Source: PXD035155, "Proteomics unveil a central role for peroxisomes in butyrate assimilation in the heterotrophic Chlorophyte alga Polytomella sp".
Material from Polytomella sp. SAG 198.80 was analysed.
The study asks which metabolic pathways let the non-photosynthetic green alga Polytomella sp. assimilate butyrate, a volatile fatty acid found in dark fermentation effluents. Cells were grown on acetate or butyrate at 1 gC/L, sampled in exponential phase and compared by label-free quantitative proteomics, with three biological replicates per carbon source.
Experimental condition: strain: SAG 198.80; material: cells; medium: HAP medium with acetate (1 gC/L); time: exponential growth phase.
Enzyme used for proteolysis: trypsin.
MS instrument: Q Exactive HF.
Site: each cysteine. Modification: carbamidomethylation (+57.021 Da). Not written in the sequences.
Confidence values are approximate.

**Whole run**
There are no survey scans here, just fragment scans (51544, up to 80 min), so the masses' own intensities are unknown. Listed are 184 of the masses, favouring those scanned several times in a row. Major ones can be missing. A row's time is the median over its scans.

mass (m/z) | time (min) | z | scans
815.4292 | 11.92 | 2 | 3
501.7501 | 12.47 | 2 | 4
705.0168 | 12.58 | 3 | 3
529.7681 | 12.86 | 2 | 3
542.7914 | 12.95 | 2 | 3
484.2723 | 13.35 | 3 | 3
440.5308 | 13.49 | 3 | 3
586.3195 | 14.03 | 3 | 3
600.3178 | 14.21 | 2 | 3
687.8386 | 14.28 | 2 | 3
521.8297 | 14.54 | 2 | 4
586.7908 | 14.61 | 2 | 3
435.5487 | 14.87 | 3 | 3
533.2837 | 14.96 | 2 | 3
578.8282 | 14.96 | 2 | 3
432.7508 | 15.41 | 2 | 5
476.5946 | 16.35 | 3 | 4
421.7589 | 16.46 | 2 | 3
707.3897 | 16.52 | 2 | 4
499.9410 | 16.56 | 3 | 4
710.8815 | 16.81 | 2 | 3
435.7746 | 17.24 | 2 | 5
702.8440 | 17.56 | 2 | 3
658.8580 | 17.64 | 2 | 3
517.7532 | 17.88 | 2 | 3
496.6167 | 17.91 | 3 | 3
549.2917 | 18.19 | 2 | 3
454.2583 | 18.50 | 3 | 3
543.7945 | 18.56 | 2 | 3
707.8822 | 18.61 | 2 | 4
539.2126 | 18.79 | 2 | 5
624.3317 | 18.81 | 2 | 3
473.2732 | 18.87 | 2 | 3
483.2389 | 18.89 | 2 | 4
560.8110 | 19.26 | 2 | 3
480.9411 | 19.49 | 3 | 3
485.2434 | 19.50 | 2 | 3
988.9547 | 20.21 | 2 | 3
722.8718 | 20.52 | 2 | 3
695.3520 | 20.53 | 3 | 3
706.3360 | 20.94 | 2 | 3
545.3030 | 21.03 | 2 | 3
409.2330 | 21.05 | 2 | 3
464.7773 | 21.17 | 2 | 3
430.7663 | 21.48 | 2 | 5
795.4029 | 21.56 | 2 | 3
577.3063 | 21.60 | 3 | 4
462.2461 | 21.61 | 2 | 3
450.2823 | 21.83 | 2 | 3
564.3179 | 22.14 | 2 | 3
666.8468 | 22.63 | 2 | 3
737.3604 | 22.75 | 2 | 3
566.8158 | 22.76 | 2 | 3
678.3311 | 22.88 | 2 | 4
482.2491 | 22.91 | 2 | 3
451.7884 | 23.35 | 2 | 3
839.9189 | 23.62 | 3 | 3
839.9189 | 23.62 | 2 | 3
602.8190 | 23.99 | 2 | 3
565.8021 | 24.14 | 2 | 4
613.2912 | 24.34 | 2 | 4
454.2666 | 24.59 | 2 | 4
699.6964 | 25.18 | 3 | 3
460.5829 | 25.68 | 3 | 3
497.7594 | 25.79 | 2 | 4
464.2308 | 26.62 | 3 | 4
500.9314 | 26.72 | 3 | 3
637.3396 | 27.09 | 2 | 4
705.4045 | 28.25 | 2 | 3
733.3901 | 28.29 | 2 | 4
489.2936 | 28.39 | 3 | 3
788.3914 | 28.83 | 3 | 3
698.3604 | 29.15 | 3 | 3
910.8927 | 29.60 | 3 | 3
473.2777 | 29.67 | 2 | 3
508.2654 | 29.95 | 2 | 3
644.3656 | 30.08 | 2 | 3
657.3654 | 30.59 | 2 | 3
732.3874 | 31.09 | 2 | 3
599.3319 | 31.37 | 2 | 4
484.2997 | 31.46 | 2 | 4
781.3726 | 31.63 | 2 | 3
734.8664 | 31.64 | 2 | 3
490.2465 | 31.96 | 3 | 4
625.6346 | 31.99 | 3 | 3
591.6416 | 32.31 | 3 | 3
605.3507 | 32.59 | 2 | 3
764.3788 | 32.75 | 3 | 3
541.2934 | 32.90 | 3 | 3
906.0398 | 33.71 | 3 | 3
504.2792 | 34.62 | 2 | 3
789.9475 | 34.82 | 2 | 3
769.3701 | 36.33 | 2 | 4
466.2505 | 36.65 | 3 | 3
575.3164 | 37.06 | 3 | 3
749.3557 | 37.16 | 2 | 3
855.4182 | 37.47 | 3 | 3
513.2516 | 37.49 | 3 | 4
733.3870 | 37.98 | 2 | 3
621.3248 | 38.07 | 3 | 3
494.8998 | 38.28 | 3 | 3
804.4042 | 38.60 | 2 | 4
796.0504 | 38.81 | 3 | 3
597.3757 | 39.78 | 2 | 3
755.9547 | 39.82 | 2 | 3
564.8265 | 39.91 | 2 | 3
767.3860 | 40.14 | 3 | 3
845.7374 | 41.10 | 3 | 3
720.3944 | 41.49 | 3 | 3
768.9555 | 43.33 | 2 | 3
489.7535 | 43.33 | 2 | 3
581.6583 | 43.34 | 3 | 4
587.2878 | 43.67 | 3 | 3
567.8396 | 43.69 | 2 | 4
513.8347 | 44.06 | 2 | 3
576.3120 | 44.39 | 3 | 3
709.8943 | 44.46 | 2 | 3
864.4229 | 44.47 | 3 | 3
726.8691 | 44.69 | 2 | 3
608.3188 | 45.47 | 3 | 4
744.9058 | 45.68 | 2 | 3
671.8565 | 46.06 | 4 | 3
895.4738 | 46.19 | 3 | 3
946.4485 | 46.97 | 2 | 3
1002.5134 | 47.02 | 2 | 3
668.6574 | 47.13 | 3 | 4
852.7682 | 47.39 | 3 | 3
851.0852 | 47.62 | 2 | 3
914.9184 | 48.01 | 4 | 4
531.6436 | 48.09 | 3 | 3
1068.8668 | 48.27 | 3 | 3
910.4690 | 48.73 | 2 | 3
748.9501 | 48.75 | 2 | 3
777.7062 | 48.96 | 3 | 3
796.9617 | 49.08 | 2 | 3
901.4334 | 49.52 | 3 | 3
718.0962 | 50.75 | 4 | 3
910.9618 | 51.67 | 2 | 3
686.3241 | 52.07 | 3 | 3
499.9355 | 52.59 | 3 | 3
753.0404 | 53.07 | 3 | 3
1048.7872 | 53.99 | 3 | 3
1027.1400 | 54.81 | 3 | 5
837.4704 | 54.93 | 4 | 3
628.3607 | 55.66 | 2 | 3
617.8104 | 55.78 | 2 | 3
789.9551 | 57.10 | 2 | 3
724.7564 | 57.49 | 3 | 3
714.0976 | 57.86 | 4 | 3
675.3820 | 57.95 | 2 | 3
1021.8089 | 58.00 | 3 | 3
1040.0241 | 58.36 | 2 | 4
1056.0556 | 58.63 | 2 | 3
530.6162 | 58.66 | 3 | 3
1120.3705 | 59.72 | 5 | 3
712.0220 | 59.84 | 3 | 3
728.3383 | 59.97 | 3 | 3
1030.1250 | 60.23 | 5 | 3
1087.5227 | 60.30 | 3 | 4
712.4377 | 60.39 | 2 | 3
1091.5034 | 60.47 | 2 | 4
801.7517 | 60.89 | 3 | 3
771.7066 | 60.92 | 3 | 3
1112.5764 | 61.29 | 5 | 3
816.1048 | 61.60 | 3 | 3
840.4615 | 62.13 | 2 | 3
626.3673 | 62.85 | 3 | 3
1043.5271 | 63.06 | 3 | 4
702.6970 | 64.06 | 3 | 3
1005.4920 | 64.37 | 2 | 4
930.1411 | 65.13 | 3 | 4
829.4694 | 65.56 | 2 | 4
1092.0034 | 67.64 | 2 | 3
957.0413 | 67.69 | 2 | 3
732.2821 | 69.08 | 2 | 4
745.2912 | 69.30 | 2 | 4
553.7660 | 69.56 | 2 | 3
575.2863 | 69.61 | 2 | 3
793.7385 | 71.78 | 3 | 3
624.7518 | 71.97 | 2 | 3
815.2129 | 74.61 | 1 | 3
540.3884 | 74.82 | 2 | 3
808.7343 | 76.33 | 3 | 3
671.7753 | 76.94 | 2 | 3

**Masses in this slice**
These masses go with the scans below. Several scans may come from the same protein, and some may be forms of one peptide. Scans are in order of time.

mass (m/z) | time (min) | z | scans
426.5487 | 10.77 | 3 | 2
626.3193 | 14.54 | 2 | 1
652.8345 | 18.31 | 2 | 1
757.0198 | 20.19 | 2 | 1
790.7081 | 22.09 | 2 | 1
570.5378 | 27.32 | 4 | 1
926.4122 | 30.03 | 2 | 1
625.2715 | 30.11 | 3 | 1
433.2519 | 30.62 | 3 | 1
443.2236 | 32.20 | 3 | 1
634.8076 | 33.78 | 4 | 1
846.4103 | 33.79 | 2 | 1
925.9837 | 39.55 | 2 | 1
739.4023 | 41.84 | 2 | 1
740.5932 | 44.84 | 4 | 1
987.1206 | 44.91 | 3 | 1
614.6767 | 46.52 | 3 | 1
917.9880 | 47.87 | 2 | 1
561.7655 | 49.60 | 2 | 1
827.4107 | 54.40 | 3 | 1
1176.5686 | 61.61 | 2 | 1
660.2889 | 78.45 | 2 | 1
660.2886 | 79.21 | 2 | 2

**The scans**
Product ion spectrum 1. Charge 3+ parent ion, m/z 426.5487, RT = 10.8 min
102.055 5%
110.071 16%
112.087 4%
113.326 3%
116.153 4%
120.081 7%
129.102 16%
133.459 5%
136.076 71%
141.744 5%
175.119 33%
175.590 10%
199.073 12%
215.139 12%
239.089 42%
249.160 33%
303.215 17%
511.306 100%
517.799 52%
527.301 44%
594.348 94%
Top candidate: unknown

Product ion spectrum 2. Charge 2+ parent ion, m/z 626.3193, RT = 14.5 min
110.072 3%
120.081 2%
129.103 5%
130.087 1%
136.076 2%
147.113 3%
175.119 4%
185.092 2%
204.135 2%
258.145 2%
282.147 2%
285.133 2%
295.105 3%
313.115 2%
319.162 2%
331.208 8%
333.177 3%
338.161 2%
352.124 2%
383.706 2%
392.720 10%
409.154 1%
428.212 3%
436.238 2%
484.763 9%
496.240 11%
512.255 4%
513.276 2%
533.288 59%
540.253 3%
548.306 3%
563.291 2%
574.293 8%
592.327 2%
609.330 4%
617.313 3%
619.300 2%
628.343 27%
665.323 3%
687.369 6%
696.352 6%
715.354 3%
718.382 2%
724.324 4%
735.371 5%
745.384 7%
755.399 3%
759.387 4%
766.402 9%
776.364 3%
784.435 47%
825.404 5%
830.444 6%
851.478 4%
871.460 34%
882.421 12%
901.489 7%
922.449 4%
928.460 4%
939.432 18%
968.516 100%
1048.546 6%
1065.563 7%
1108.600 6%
Top candidate: ADPPSPIQDGVR
Estimated probability: 0.99
What each peak is: [(175.119, "y1"), (185.092, "internal PS"), (282.147, "internal PPS"), (331.208, "y3"), (392.720, "y7^2+"), (436.238, "y8^2+"), (484.763, "y9^2+"), (533.288, "y10^2+"), (574.293, "y5"), (617.313, "prec-H2O^2+"), (687.369, "y6"), (784.435, "y7"), (871.460, "y8"), (968.516, "y9"), (1048.546, "y10-NH3"), (1065.563, "y10")]

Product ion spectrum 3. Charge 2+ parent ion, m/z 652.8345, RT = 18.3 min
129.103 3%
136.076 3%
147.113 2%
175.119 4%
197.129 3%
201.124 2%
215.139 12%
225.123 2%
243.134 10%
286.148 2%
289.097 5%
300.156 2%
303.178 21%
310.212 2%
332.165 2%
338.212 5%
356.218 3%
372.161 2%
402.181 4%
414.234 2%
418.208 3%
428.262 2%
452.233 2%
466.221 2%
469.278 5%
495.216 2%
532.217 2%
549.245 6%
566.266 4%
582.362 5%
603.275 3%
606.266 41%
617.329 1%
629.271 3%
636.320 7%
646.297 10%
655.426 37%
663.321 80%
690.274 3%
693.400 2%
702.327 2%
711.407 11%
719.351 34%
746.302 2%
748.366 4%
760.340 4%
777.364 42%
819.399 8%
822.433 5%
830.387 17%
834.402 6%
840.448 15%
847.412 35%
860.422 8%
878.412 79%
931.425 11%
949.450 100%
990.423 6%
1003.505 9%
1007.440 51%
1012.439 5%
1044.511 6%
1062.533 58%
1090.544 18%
Top candidate: ELLATNPNNYR
Estimated probability: 0.99
What each peak is: [(136.076, "imm Y"), (175.119, "y1"), (215.139, "a2"), (225.123, "b2-H2O"), (243.134, "b2"), (332.165, "y5^2+"), (356.218, "b3"), (466.221, "y8-H2O^2+"), (549.245, "y4-NH3"), (566.266, "y4"), (646.297, "y5-NH3"), (663.321, "y5"), (760.340, "y6-NH3"), (777.364, "y6"), (878.412, "y7"), (949.450, "y8"), (1062.533, "y9")]

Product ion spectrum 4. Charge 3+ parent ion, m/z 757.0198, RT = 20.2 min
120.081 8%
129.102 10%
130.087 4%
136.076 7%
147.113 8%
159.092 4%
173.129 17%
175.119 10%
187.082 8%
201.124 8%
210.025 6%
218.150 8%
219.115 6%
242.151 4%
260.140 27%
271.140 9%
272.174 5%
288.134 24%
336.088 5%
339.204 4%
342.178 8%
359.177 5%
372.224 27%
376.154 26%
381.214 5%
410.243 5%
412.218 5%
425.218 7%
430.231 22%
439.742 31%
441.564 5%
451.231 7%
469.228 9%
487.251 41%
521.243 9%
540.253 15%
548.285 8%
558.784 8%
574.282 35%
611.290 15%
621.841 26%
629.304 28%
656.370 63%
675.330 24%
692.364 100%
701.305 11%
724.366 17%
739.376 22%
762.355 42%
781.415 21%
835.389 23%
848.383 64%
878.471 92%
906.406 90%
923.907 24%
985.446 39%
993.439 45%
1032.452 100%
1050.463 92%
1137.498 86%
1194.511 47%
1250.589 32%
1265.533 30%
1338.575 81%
Top candidate: TWAGAAALTSGSGSGSGSSTSGPDAK picked at isotope +1
Estimated probability: 0.99
What each peak is: [(129.102, "y1-H2O"), (130.087, "y1-NH3"), (147.113, "y1"), (159.092, "imm W"), (201.124, "y2-NH3"), (218.150, "y2"), (260.140, "a2"), (271.140, "internal AGAA"), (288.134, "b2"), (412.218, "y4-H2O"), (430.231, "y4"), (487.251, "y5"), (540.253, "b6-H2O"), (574.282, "y6"), (611.290, "b7-H2O"), (629.304, "b7"), (675.330, "y7"), (724.366, "b8-H2O"), (762.355, "y8"), (906.406, "y10"), (993.439, "y11"), (1032.452, "y12-H2O"), (1050.463, "y12"), (1137.498, "y13"), (1194.511, "y14"), (1338.575, "y16")]

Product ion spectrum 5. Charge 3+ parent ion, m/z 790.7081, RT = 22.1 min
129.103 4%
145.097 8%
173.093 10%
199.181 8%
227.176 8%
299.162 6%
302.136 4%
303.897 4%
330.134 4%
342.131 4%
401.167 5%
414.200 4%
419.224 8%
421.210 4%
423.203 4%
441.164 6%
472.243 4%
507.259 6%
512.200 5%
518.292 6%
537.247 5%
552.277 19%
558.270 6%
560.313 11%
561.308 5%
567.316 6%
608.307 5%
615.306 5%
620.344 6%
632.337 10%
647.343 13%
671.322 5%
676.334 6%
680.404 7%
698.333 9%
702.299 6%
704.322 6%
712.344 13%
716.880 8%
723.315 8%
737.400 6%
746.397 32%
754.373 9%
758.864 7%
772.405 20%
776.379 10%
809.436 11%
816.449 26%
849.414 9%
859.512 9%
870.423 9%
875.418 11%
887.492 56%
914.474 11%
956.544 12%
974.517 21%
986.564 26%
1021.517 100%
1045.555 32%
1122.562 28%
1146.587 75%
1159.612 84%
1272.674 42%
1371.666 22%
Top candidate: TAEEEAAVQATM[+15.9949]TPDELKEYK
Estimated probability: 0.90
What each peak is: [(129.103, "y1-H2O"), (145.097, "a2"), (173.093, "b2"), (302.136, "b3"), (342.131, "internal PDE"), (401.167, "internal EEAA"), (421.210, "y3-H2O"), (567.316, "y4"), (680.404, "y5"), (702.299, "b7"), (712.344, "y12-H2O^2+"), (776.379, "y13-H2O^2+"), (809.436, "y6"), (870.423, "y15^2+"), (1021.517, "y8"), (1122.562, "y9")]

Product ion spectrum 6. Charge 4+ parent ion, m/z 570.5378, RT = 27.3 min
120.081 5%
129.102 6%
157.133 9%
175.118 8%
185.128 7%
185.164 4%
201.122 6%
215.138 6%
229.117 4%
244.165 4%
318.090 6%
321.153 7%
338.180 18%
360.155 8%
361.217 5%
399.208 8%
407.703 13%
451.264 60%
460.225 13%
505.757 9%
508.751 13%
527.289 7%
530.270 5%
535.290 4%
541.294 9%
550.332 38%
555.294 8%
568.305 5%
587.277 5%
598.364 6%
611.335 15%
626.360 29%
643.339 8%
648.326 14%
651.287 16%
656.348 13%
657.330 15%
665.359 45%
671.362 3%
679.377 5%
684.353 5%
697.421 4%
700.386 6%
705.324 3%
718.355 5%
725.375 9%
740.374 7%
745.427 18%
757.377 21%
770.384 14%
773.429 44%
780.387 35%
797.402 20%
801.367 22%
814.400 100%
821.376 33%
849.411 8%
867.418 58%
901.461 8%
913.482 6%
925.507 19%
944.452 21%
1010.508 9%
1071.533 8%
Top candidate: ELKDKEGLDVEGVSDDVIYR
Estimated probability: 0.99
What each peak is: [(175.118, "y1"), (215.138, "a2"), (318.090, "internal SDD"), (321.153, "y2-NH3"), (338.180, "y2"), (451.264, "y3"), (505.757, "b9-H2O^2+"), (550.332, "y4"), (555.294, "b10-H2O^2+"), (648.326, "y5-NH3"), (657.330, "b12^2+"), (665.359, "y5"), (725.375, "b6-H2O"), (780.387, "y6"), (849.411, "y7-H2O"), (867.418, "y7"), (1010.508, "b9-H2O")]

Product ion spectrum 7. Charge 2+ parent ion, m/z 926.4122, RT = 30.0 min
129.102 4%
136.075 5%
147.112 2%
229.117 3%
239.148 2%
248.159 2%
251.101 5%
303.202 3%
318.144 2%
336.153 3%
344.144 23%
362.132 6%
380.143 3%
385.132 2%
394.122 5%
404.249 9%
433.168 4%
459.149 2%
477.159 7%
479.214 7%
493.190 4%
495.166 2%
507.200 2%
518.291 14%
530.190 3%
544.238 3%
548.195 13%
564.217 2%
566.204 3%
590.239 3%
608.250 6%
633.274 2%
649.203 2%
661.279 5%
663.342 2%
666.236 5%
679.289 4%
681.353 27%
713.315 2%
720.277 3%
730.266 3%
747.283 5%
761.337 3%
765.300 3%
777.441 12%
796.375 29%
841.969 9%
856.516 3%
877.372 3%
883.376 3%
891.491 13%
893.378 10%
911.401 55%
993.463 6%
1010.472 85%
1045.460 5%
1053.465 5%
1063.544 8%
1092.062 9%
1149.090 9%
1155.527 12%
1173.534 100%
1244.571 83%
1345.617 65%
Top candidate: LDDYTAYVDDYNTGVK
Estimated probability: 0.99
What each peak is: [(129.102, "y1-H2O"), (136.075, "imm Y"), (147.112, "y1"), (229.117, "b2"), (303.202, "y3"), (318.144, "internal YTA-H2O"), (336.153, "internal YTA"), (344.144, "b3"), (362.132, "internal DYT-H2O"), (380.143, "internal DYT"), (394.122, "internal DDY"), (404.249, "y4"), (479.214, "a4"), (493.190, "internal YVDD"), (495.166, "internal DDYT"), (507.200, "b4"), (518.291, "y5"), (590.239, "b5-H2O"), (608.250, "b5"), (661.279, "b6-H2O"), (663.342, "y6-H2O"), (679.289, "b6"), (681.353, "y6"), (796.375, "y7"), (911.401, "y8"), (1010.472, "y9"), (1155.527, "y10-H2O"), (1173.534, "y10"), (1244.571, "y11"), (1345.617, "y12")]

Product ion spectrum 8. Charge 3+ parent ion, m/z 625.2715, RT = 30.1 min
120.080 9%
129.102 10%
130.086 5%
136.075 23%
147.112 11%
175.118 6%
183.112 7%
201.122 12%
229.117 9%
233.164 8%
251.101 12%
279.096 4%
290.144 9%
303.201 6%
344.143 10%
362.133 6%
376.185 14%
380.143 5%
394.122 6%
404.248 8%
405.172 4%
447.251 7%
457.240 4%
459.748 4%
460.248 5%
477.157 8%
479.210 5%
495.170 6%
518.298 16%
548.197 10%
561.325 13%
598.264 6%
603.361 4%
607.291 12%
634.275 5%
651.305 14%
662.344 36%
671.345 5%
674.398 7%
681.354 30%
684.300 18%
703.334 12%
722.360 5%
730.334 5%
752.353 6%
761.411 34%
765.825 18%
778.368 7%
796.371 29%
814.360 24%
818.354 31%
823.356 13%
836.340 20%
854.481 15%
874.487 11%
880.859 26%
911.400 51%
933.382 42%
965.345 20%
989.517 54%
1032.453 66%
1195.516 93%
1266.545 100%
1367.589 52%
Relative to scan 7, this peptide measures about 21.98 Da heavier. Recurring here: that scan's b2, b3, y1, y3, y4, y5 and y6. Shifted by that mass: that scan's y7 to 818.354, y8 to 933.382, y9 to 1032.453, y10 to 1195.516, y11 to 1266.545.
Top candidate: LDDYTAYVDDYNTGVK with a sodium ion in place of a proton (+21.982 Da) (unlocalised)
Estimated probability: 0.90
What each peak is: [(129.102, "y1-H2O"), (130.086, "y1-NH3"), (136.075, "imm Y"), (147.112, "y1"), (201.122, "a2"), (229.117, "b2"), (251.101, "internal DY-CO"), (279.096, "internal DY"), (303.201, "y3"), (344.143, "b3"), (362.133, "internal DYT-H2O"), (380.143, "internal DYT"), (394.122, "internal DDY"), (404.248, "y4"), (495.170, "internal DDYT"), (518.298, "y5"), (598.264, "y10^2+"), (681.354, "y6"), (684.300, "y12^2+"), (765.825, "y13^2+"), (814.360, "y14-H2O^2+"), (818.354, "y7"), (823.356, "y14^2+"), (880.859, "y15^2+"), (933.382, "y8"), (1032.453, "y9"), (1195.516, "y10"), (1266.545, "y11"), (1367.589, "y12")]

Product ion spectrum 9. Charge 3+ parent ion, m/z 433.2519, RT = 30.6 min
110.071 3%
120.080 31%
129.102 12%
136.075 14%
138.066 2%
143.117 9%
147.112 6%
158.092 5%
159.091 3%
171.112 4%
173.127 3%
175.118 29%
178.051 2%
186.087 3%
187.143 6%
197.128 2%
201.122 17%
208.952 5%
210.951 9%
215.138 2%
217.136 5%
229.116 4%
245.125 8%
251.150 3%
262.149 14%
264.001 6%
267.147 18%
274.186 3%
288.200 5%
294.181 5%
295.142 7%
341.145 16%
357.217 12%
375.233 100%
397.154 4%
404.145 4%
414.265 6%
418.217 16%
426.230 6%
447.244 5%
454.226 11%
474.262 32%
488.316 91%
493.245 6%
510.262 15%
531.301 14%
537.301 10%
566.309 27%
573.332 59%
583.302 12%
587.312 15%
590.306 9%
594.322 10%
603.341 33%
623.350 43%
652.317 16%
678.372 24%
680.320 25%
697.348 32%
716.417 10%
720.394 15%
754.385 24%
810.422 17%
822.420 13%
Top candidate: DLKPENLLLSR
Estimated probability: 0.99
What each peak is: [(158.092, "y1-NH3"), (175.118, "y1"), (201.122, "a2"), (229.116, "b2"), (245.125, "y2-NH3"), (262.149, "y2"), (341.145, "internal PEN"), (357.217, "y9^3+"), (375.233, "y3"), (454.226, "internal PENL"), (488.316, "y4"), (583.302, "b5"), (680.320, "b6-NH3"), (697.348, "b6"), (810.422, "b7")]

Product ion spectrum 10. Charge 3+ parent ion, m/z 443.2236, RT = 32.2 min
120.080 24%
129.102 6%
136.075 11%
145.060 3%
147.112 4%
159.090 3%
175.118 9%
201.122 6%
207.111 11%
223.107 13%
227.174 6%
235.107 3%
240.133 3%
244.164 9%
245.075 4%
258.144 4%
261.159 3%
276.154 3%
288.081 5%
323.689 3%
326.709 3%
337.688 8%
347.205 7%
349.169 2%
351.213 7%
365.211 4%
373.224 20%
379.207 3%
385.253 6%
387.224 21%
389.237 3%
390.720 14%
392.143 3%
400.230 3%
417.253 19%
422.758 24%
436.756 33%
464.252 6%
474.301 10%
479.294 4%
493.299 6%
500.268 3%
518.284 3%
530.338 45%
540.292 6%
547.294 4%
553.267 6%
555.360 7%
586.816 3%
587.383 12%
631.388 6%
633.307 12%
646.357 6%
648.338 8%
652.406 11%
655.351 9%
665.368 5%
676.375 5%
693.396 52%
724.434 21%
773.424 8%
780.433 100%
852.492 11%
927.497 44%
Top candidate: DGDLFSYINKR
Estimated probability: 0.99
What each peak is: [(120.080, "imm F"), (136.075, "imm Y"), (145.060, "a2"), (175.118, "y1"), (207.111, "internal FS-CO"), (235.107, "internal FS"), (261.159, "internal LF"), (288.081, "b3"), (347.205, "y5^2+"), (390.720, "y6^2+"), (400.230, "y3-NH3"), (417.253, "y3"), (464.252, "y7^2+"), (530.338, "y4"), (676.375, "y5-NH3"), (693.396, "y5"), (780.433, "y6"), (927.497, "y7")]

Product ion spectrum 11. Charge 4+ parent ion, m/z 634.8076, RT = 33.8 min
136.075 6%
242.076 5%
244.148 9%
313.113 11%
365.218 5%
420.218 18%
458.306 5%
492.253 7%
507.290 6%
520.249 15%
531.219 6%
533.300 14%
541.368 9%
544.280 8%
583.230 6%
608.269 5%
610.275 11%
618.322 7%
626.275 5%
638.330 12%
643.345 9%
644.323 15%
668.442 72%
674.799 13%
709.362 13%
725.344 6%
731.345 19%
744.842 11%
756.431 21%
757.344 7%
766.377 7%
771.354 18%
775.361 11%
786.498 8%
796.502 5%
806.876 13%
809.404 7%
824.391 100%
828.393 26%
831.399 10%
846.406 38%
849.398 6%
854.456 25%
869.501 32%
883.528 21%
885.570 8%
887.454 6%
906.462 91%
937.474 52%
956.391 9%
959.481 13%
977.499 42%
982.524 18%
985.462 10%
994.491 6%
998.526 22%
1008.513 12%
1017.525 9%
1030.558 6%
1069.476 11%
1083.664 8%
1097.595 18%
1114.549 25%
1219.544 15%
Top candidate: EATVHPASALADMQHAPFEISTGR
Estimated probability: 0.90
What each peak is: [(420.218, "y4"), (520.249, "b5-H2O"), (533.300, "y5"), (644.323, "y6-H2O"), (744.842, "y13^2+"), (771.354, "b15-H2O^2+"), (775.361, "b8-H2O"), (806.876, "b16-H2O^2+"), (809.404, "y7"), (828.393, "y15-NH3^2+"), (846.406, "b9-H2O"), (906.462, "y8"), (959.481, "b10-H2O"), (977.499, "b10"), (1114.549, "y10")]

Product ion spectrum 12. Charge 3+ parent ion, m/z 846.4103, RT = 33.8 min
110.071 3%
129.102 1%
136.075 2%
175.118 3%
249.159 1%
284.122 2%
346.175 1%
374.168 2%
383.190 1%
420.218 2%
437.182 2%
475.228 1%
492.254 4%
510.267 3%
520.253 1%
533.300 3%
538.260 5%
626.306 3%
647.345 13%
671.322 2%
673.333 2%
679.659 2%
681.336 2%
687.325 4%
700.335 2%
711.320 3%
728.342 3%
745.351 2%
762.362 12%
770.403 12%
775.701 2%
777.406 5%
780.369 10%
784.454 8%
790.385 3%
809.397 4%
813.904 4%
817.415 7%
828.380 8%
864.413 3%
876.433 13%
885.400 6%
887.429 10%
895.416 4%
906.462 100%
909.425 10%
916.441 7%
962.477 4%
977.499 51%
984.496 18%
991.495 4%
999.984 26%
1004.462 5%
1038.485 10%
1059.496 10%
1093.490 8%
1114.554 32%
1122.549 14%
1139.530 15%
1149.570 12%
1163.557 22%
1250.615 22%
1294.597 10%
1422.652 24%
Top candidate: EATVHPASALADMQHAPFEISTGR picked at isotope +1
Estimated probability: 0.90
What each peak is: [(110.071, "imm H"), (175.118, "y1"), (284.122, "b3-H2O"), (374.168, "internal PFE"), (383.190, "b4-H2O"), (420.218, "y4"), (510.267, "a5"), (520.253, "b5-H2O"), (533.300, "y5"), (538.260, "b5"), (687.325, "y12^2+"), (780.369, "b15^2+"), (809.397, "y7"), (828.380, "y15-NH3^2+"), (864.413, "b9"), (906.462, "y8"), (977.499, "b10"), (999.984, "y19^2+"), (1059.496, "y20-H2O^2+"), (1114.554, "y10"), (1163.557, "b12"), (1294.597, "b13"), (1422.652, "b14")]

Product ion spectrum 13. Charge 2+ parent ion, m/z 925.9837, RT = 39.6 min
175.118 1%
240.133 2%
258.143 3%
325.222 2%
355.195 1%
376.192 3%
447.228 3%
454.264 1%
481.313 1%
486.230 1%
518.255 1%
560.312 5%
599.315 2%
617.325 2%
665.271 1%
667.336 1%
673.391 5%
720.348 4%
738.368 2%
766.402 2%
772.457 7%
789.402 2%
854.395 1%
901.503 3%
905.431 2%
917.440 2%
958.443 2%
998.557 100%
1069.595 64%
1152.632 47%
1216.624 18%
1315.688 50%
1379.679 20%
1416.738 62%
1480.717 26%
Top candidate: VGTITYM[+15.9949]APEVLLAGSGR
Estimated probability: 0.99
What each peak is: [(175.118, "y1"), (240.133, "b3-H2O"), (258.143, "b3"), (376.192, "y4"), (447.228, "y5"), (454.264, "b5-H2O"), (560.312, "y6"), (617.325, "b6-H2O"), (673.391, "y7"), (772.457, "y8"), (901.503, "y9"), (998.557, "y10"), (1069.595, "y11"), (1152.632, "y12-CH4SO"), (1216.624, "y12"), (1315.688, "y13-CH4SO"), (1379.679, "y13"), (1416.738, "y14-CH4SO")]

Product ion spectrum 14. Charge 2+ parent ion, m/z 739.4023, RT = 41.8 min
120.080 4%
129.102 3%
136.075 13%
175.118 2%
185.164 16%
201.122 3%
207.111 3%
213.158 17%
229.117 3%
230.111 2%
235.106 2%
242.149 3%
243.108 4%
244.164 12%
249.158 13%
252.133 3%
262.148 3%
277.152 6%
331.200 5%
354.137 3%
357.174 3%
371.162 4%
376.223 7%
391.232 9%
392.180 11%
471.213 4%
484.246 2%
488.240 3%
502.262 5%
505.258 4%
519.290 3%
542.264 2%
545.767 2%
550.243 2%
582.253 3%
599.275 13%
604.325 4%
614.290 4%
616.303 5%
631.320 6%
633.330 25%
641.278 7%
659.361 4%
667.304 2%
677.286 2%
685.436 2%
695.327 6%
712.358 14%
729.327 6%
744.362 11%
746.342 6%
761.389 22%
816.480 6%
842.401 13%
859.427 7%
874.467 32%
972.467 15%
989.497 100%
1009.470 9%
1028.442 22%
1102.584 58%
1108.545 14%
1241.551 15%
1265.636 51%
Top candidate: VLYLDLQNQFPK
Estimated probability: 0.99
What each peak is: [(120.080, "imm F"), (129.102, "y1-H2O"), (136.075, "imm Y"), (185.164, "a2"), (201.122, "internal LD-CO"), (213.158, "b2"), (229.117, "internal LD"), (242.149, "internal LQ"), (243.108, "internal QN"), (244.164, "y2"), (249.158, "internal LY-CO"), (277.152, "internal LY"), (357.174, "internal DLQ"), (376.223, "b3"), (391.232, "y3"), (392.180, "internal YLD"), (471.213, "internal DLQN"), (484.246, "internal LQNQ"), (502.262, "y4-NH3"), (519.290, "y4"), (604.325, "b5"), (616.303, "y5-NH3"), (633.330, "y5"), (744.362, "y6-NH3"), (761.389, "y6"), (874.467, "y7"), (972.467, "y8-NH3"), (989.497, "y8"), (1102.584, "y9"), (1265.636, "y10")]

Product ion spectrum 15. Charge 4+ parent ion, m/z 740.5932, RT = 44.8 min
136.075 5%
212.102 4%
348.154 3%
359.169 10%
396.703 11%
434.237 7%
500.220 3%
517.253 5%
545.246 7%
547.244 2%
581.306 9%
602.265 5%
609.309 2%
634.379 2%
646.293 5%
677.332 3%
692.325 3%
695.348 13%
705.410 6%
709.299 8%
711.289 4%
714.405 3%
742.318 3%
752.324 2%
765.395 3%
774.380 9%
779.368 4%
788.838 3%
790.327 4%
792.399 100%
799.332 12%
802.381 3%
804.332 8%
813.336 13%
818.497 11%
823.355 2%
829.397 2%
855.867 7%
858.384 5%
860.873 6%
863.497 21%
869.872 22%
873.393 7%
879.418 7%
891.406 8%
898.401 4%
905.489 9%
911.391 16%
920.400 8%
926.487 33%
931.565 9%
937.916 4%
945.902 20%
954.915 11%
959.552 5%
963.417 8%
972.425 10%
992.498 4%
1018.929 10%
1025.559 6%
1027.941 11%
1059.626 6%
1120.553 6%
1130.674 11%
Top candidate: YGTTYDYEHGPHGFLTSQIPNFWTK
Estimated probability: 0.90
What each peak is: [(136.075, "imm Y"), (212.102, "internal PN"), (359.169, "internal PNF"), (396.703, "y6^2+"), (434.237, "y3"), (545.246, "internal PNFW"), (581.306, "y4"), (646.293, "internal PNFWT"), (677.332, "y5-H2O"), (695.348, "y5"), (711.289, "b12^2+"), (774.380, "y6-H2O"), (792.399, "y6"), (804.332, "b14-H2O^2+"), (813.336, "b14^2+"), (860.873, "b15-H2O^2+"), (869.872, "b15^2+"), (905.489, "y7"), (911.391, "b16-H2O^2+"), (920.400, "b16^2+"), (954.915, "b17-H2O^2+"), (1018.929, "b18-H2O^2+"), (1027.941, "b18^2+")]

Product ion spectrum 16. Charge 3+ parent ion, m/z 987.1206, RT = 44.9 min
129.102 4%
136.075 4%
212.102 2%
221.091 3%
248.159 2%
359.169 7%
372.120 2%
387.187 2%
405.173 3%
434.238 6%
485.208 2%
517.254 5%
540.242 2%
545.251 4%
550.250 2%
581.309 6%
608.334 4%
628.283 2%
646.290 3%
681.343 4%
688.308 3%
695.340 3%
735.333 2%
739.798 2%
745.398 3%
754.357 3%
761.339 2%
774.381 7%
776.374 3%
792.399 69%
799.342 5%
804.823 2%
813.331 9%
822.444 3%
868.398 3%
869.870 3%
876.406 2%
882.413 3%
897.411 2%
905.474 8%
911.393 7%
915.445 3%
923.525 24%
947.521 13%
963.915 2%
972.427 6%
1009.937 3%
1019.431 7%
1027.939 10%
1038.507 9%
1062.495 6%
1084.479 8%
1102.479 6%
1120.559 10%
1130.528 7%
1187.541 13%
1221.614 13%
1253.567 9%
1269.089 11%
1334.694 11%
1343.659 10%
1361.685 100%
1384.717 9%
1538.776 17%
Same neutral mass as scan 15, in a different charge state and at about the same time. Shared peaks include scan 15's b14^2+, b15^2+, b18^2+, y3, y4, y5, y6 and y7.
Top candidate: YGTTYDYEHGPHGFLTSQIPNFWTK
Estimated probability: 0.99
What each peak is: [(129.102, "y1-H2O"), (136.075, "imm Y"), (212.102, "internal PN"), (221.091, "b2"), (248.159, "y2"), (359.169, "internal PNF"), (405.173, "b4-H2O"), (434.238, "y3"), (545.251, "internal PNFW"), (581.309, "y4"), (646.290, "internal PNFWT"), (695.340, "y5"), (739.798, "b13^2+"), (774.381, "y6-H2O"), (792.399, "y6"), (813.331, "b14^2+"), (869.870, "b15^2+"), (905.474, "y7"), (911.393, "b16-H2O^2+"), (963.915, "b17^2+"), (1019.431, "b18-NH3^2+"), (1027.939, "b18^2+"), (1084.479, "b19^2+"), (1120.559, "y9"), (1187.541, "y20^2+"), (1221.614, "y10"), (1269.089, "y21^2+"), (1334.694, "y11"), (1538.776, "y13")]

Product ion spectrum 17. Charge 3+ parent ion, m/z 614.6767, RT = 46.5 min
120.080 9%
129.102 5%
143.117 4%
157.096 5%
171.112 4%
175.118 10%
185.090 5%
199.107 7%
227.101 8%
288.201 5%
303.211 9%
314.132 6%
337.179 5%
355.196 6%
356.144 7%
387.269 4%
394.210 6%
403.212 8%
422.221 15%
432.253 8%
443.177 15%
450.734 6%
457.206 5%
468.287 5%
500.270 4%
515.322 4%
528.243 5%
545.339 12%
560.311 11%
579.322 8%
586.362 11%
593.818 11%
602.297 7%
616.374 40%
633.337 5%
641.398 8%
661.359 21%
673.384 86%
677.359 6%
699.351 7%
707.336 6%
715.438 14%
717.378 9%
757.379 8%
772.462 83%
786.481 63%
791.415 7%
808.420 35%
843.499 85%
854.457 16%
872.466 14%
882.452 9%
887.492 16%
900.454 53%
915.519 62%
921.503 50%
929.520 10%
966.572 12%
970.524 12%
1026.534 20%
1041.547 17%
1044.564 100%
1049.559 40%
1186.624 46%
Top candidate: QM[+15.9949]VVAGALGGVAGVAISGLR
Estimated probability: 0.99
What each peak is: [(175.118, "y1"), (288.201, "y2"), (432.253, "y4"), (457.206, "b4-NH3"), (528.243, "b5-NH3"), (545.339, "y5"), (602.297, "b6"), (616.374, "y6"), (715.438, "y7"), (772.462, "y8"), (843.499, "y9"), (872.466, "a10"), (882.452, "b10-H2O"), (900.454, "b10")]

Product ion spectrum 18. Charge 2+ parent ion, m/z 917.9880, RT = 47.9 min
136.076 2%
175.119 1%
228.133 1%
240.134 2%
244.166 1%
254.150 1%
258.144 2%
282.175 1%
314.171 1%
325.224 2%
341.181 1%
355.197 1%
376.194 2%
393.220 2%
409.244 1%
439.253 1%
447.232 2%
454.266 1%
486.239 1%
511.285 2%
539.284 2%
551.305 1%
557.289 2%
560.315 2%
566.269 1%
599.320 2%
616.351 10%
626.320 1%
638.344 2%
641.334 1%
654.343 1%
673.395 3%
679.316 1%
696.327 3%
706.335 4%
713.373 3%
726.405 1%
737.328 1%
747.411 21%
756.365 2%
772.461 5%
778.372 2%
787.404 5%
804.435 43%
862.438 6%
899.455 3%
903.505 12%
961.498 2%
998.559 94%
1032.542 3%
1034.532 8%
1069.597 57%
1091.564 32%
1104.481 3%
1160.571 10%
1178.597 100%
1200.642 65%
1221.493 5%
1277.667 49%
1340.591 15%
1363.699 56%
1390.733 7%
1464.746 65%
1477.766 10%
Against scan 13, the neutral mass is about 15.99 Da lighter. Shared peaks include that scan's y1, y4, y5, y6, y7, y8, y10 and y11. Moved by the same mass: that scan's y12 to 1200.642, y13 to 1363.699.
Top candidate: VGTITYMAPEVLLAGSGR
Estimated probability: 0.99
What each peak is: [(136.076, "imm Y"), (175.119, "y1"), (240.134, "b3-H2O"), (258.144, "b3"), (376.194, "y4"), (439.253, "internal PEVL"), (447.232, "y5"), (454.266, "b5-H2O"), (560.315, "y6"), (673.395, "y7"), (772.461, "y8"), (998.559, "y10"), (1069.597, "y11"), (1200.642, "y12"), (1363.699, "y13"), (1464.746, "y14")]

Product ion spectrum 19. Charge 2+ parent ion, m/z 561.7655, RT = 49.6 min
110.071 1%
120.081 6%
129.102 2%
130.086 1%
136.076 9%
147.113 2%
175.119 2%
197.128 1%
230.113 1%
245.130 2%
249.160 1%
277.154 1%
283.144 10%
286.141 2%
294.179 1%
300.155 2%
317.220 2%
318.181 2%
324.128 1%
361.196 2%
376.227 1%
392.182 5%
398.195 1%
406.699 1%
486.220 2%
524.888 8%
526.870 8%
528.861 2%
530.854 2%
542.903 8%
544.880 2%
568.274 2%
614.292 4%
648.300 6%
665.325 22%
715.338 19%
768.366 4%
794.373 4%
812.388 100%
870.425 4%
Top candidate: unidentified

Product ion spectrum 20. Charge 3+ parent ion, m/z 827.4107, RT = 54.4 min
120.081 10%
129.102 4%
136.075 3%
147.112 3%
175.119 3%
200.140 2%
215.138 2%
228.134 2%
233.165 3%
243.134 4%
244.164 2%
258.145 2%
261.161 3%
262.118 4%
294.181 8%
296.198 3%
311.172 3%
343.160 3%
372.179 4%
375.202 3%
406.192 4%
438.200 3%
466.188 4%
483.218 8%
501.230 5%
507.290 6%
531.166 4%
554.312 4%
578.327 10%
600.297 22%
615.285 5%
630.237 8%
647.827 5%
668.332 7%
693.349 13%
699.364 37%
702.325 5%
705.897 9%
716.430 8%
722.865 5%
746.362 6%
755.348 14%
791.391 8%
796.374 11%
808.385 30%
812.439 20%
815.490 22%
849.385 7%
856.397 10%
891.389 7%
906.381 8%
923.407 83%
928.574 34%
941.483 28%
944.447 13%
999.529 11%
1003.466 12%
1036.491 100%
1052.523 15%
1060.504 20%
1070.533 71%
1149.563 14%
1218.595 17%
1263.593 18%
Top candidate: KENEVVLEEFNLLDDDANVFK
Estimated probability: 0.99
What each peak is: [(120.081, "imm F"), (129.102, "y1-H2O"), (147.112, "y1"), (200.140, "internal NL-CO"), (215.138, "internal LE-CO"), (228.134, "internal NL"), (243.134, "internal LE"), (258.145, "b2"), (262.118, "internal FN"), (294.181, "y2"), (343.160, "internal NEV"), (375.202, "internal FNL"), (483.218, "b4-H2O"), (501.230, "b4"), (507.290, "y4"), (578.327, "y5"), (600.297, "b5"), (693.349, "y6"), (699.364, "b6"), (722.865, "b12^2+"), (808.385, "y7"), (812.439, "b7"), (906.381, "y8-NH3"), (923.407, "y8"), (941.483, "b8"), (1036.491, "y9"), (1052.523, "b9-H2O"), (1070.533, "b9"), (1149.563, "y10")]

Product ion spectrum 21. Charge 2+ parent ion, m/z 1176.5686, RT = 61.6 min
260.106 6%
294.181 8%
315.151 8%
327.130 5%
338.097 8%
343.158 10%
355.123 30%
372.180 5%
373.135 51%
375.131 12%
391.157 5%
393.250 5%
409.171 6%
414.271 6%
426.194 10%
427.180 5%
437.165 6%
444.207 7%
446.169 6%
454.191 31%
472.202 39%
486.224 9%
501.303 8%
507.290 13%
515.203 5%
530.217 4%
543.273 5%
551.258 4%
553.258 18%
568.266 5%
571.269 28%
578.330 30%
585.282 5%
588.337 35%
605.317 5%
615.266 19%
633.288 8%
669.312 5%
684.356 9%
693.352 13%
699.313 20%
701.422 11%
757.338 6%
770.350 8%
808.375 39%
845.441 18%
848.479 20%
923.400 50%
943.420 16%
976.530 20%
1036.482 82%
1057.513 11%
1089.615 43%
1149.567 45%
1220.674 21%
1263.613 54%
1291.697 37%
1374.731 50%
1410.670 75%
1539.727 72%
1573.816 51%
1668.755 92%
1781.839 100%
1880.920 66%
Against scan 20, this peptide measures about 128.09 Da lighter. Recurring here: that scan's y2, y4, y5, y6, y7, y8, y9 and y10. Moved by the same mass: scan 20's b4 to 373.135 (b3 here), b5 to 472.202 (b4 here), b6 to 571.269 (b5 here), b7 to 684.356 (b6 here).
Top candidate: ENEVVLEEFNLLDDDANVFK
Estimated probability: 0.99
What each peak is: [(294.181, "y2"), (343.158, "internal NEV"), (355.123, "b3-H2O"), (373.135, "b3"), (391.157, "internal EFN"), (393.250, "y3"), (444.207, "a4"), (454.191, "b4-H2O"), (472.202, "b4"), (507.290, "y4"), (543.273, "a5"), (553.258, "b5-H2O"), (571.269, "b5"), (578.330, "y5"), (684.356, "b6"), (693.352, "y6"), (808.375, "y7"), (923.400, "y8"), (1036.482, "y9"), (1149.567, "y10"), (1263.613, "y11"), (1410.670, "y12"), (1539.727, "y13"), (1668.755, "y14"), (1781.839, "y15"), (1880.920, "y16")]

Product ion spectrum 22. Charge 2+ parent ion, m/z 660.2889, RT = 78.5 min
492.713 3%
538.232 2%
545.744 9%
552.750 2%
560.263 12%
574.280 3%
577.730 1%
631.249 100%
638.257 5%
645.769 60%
Top candidate: no confident match

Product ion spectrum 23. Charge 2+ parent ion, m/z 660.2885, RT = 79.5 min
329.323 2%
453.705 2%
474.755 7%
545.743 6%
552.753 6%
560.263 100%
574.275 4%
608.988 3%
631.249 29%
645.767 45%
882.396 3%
Top candidate: EEEKDEQQER
Estimated probability: 0.35
Runners-up: none of these, 0.65
What each peak is: [(631.249, "b5")]

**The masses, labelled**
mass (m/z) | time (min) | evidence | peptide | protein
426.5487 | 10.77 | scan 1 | unknown | -
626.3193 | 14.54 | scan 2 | ADPPSPIQDGVR | Uncharacterized protein (A0A7S0UW67)
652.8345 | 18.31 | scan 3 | ELLATNPNNYR | Uncharacterized protein (A0A7S0UW67)
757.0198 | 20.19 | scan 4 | TWAGAAALTSGSGSGSGSSTSGPDAK picked at isotope +1 | Uncharacterized protein (A0A7S0UW67)
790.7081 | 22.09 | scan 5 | TAEEEAAVQATM[+15.9949]TPDELKEYK | Uncharacterized protein (A0A7S0UW67)
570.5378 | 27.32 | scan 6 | ELKDKEGLDVEGVSDDVIYR | Phenylalanine--tRNA ligase beta subunit B1 domain-containing protein (A0A7S0UUR9)
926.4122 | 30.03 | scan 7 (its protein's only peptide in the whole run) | LDDYTAYVDDYNTGVK | Uncharacterized protein (A0A7S0UX02) (rests on one peptide)
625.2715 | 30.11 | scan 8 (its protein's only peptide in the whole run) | LDDYTAYVDDYNTGVK with a sodium ion in place of a proton (+21.982 Da); the site is not settled | Uncharacterized protein (A0A7S0UX02) (rests on one peptide)
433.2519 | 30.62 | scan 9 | DLKPENLLLSR | Protein kinase domain-containing protein (A0A7S0Y9W3)
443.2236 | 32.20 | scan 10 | DGDLFSYINKR | Protein kinase domain-containing protein (A0A7S0Y9W3)
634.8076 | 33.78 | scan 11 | EATVHPASALADMQHAPFEISTGR | Uncharacterized protein (A0A7S0UW67)
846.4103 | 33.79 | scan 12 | EATVHPASALADMQHAPFEISTGR picked at isotope +1 | Uncharacterized protein (A0A7S0UW67)
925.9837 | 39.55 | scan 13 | VGTITYM[+15.9949]APEVLLAGSGR | Protein kinase domain-containing protein (A0A7S0Y9W3)
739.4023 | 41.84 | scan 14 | VLYLDLQNQFPK | Uncharacterized protein (A0A7S0UW67)
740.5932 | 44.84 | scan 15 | YGTTYDYEHGPHGFLTSQIPNFWTK | Uncharacterized protein (A0A7S0YB30)
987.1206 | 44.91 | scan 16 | YGTTYDYEHGPHGFLTSQIPNFWTK | Uncharacterized protein (A0A7S0YB30)
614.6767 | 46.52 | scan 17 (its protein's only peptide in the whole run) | QM[+15.9949]VVAGALGGVAGVAISGLR | Uncharacterized protein (A0A7S0V937) (rests on one peptide)
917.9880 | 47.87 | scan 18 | VGTITYMAPEVLLAGSGR | Protein kinase domain-containing protein (A0A7S0Y9W3)
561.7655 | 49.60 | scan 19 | unknown | -
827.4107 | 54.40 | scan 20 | KENEVVLEEFNLLDDDANVFK | Prefoldin subunit 6 (A0A7S0YAF3)
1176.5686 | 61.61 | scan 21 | ENEVVLEEFNLLDDDANVFK | Prefoldin subunit 6 (A0A7S0YAF3)
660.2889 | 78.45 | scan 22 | unknown | -
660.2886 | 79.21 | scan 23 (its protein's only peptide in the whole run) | EEEKDEQQER (only a guess) | Uncharacterized protein (A0A7S0V3M3), if the peptide is right (rests on one peptide)

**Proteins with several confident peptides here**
- Scans 2, 3, 4, 5, 11, 12 and 14: 6 peptides of Uncharacterized protein (PPAR00522_LOCUS9588, A0A7S0UW67, Polytomella parva). These scans cover residues 303-313, 326-337, 340-365, 389-400, 603-626 and 711-731 of its 746 residues.
- Scans 9, 10, 13 and 18: 3 peptides of Protein kinase domain-containing protein (PPAR00522_LOCUS1216, A0A7S0Y9W3, Polytomella parva). These scans cover residues 101-111, 142-152 and 188-205 of its 365 residues.
- Scans 20 and 21: 2 peptides of Prefoldin subunit 6 (PPAR00522_LOCUS5610, A0A7S0YAF3, Polytomella parva). These scans cover residues 38-58 of its 127 residues.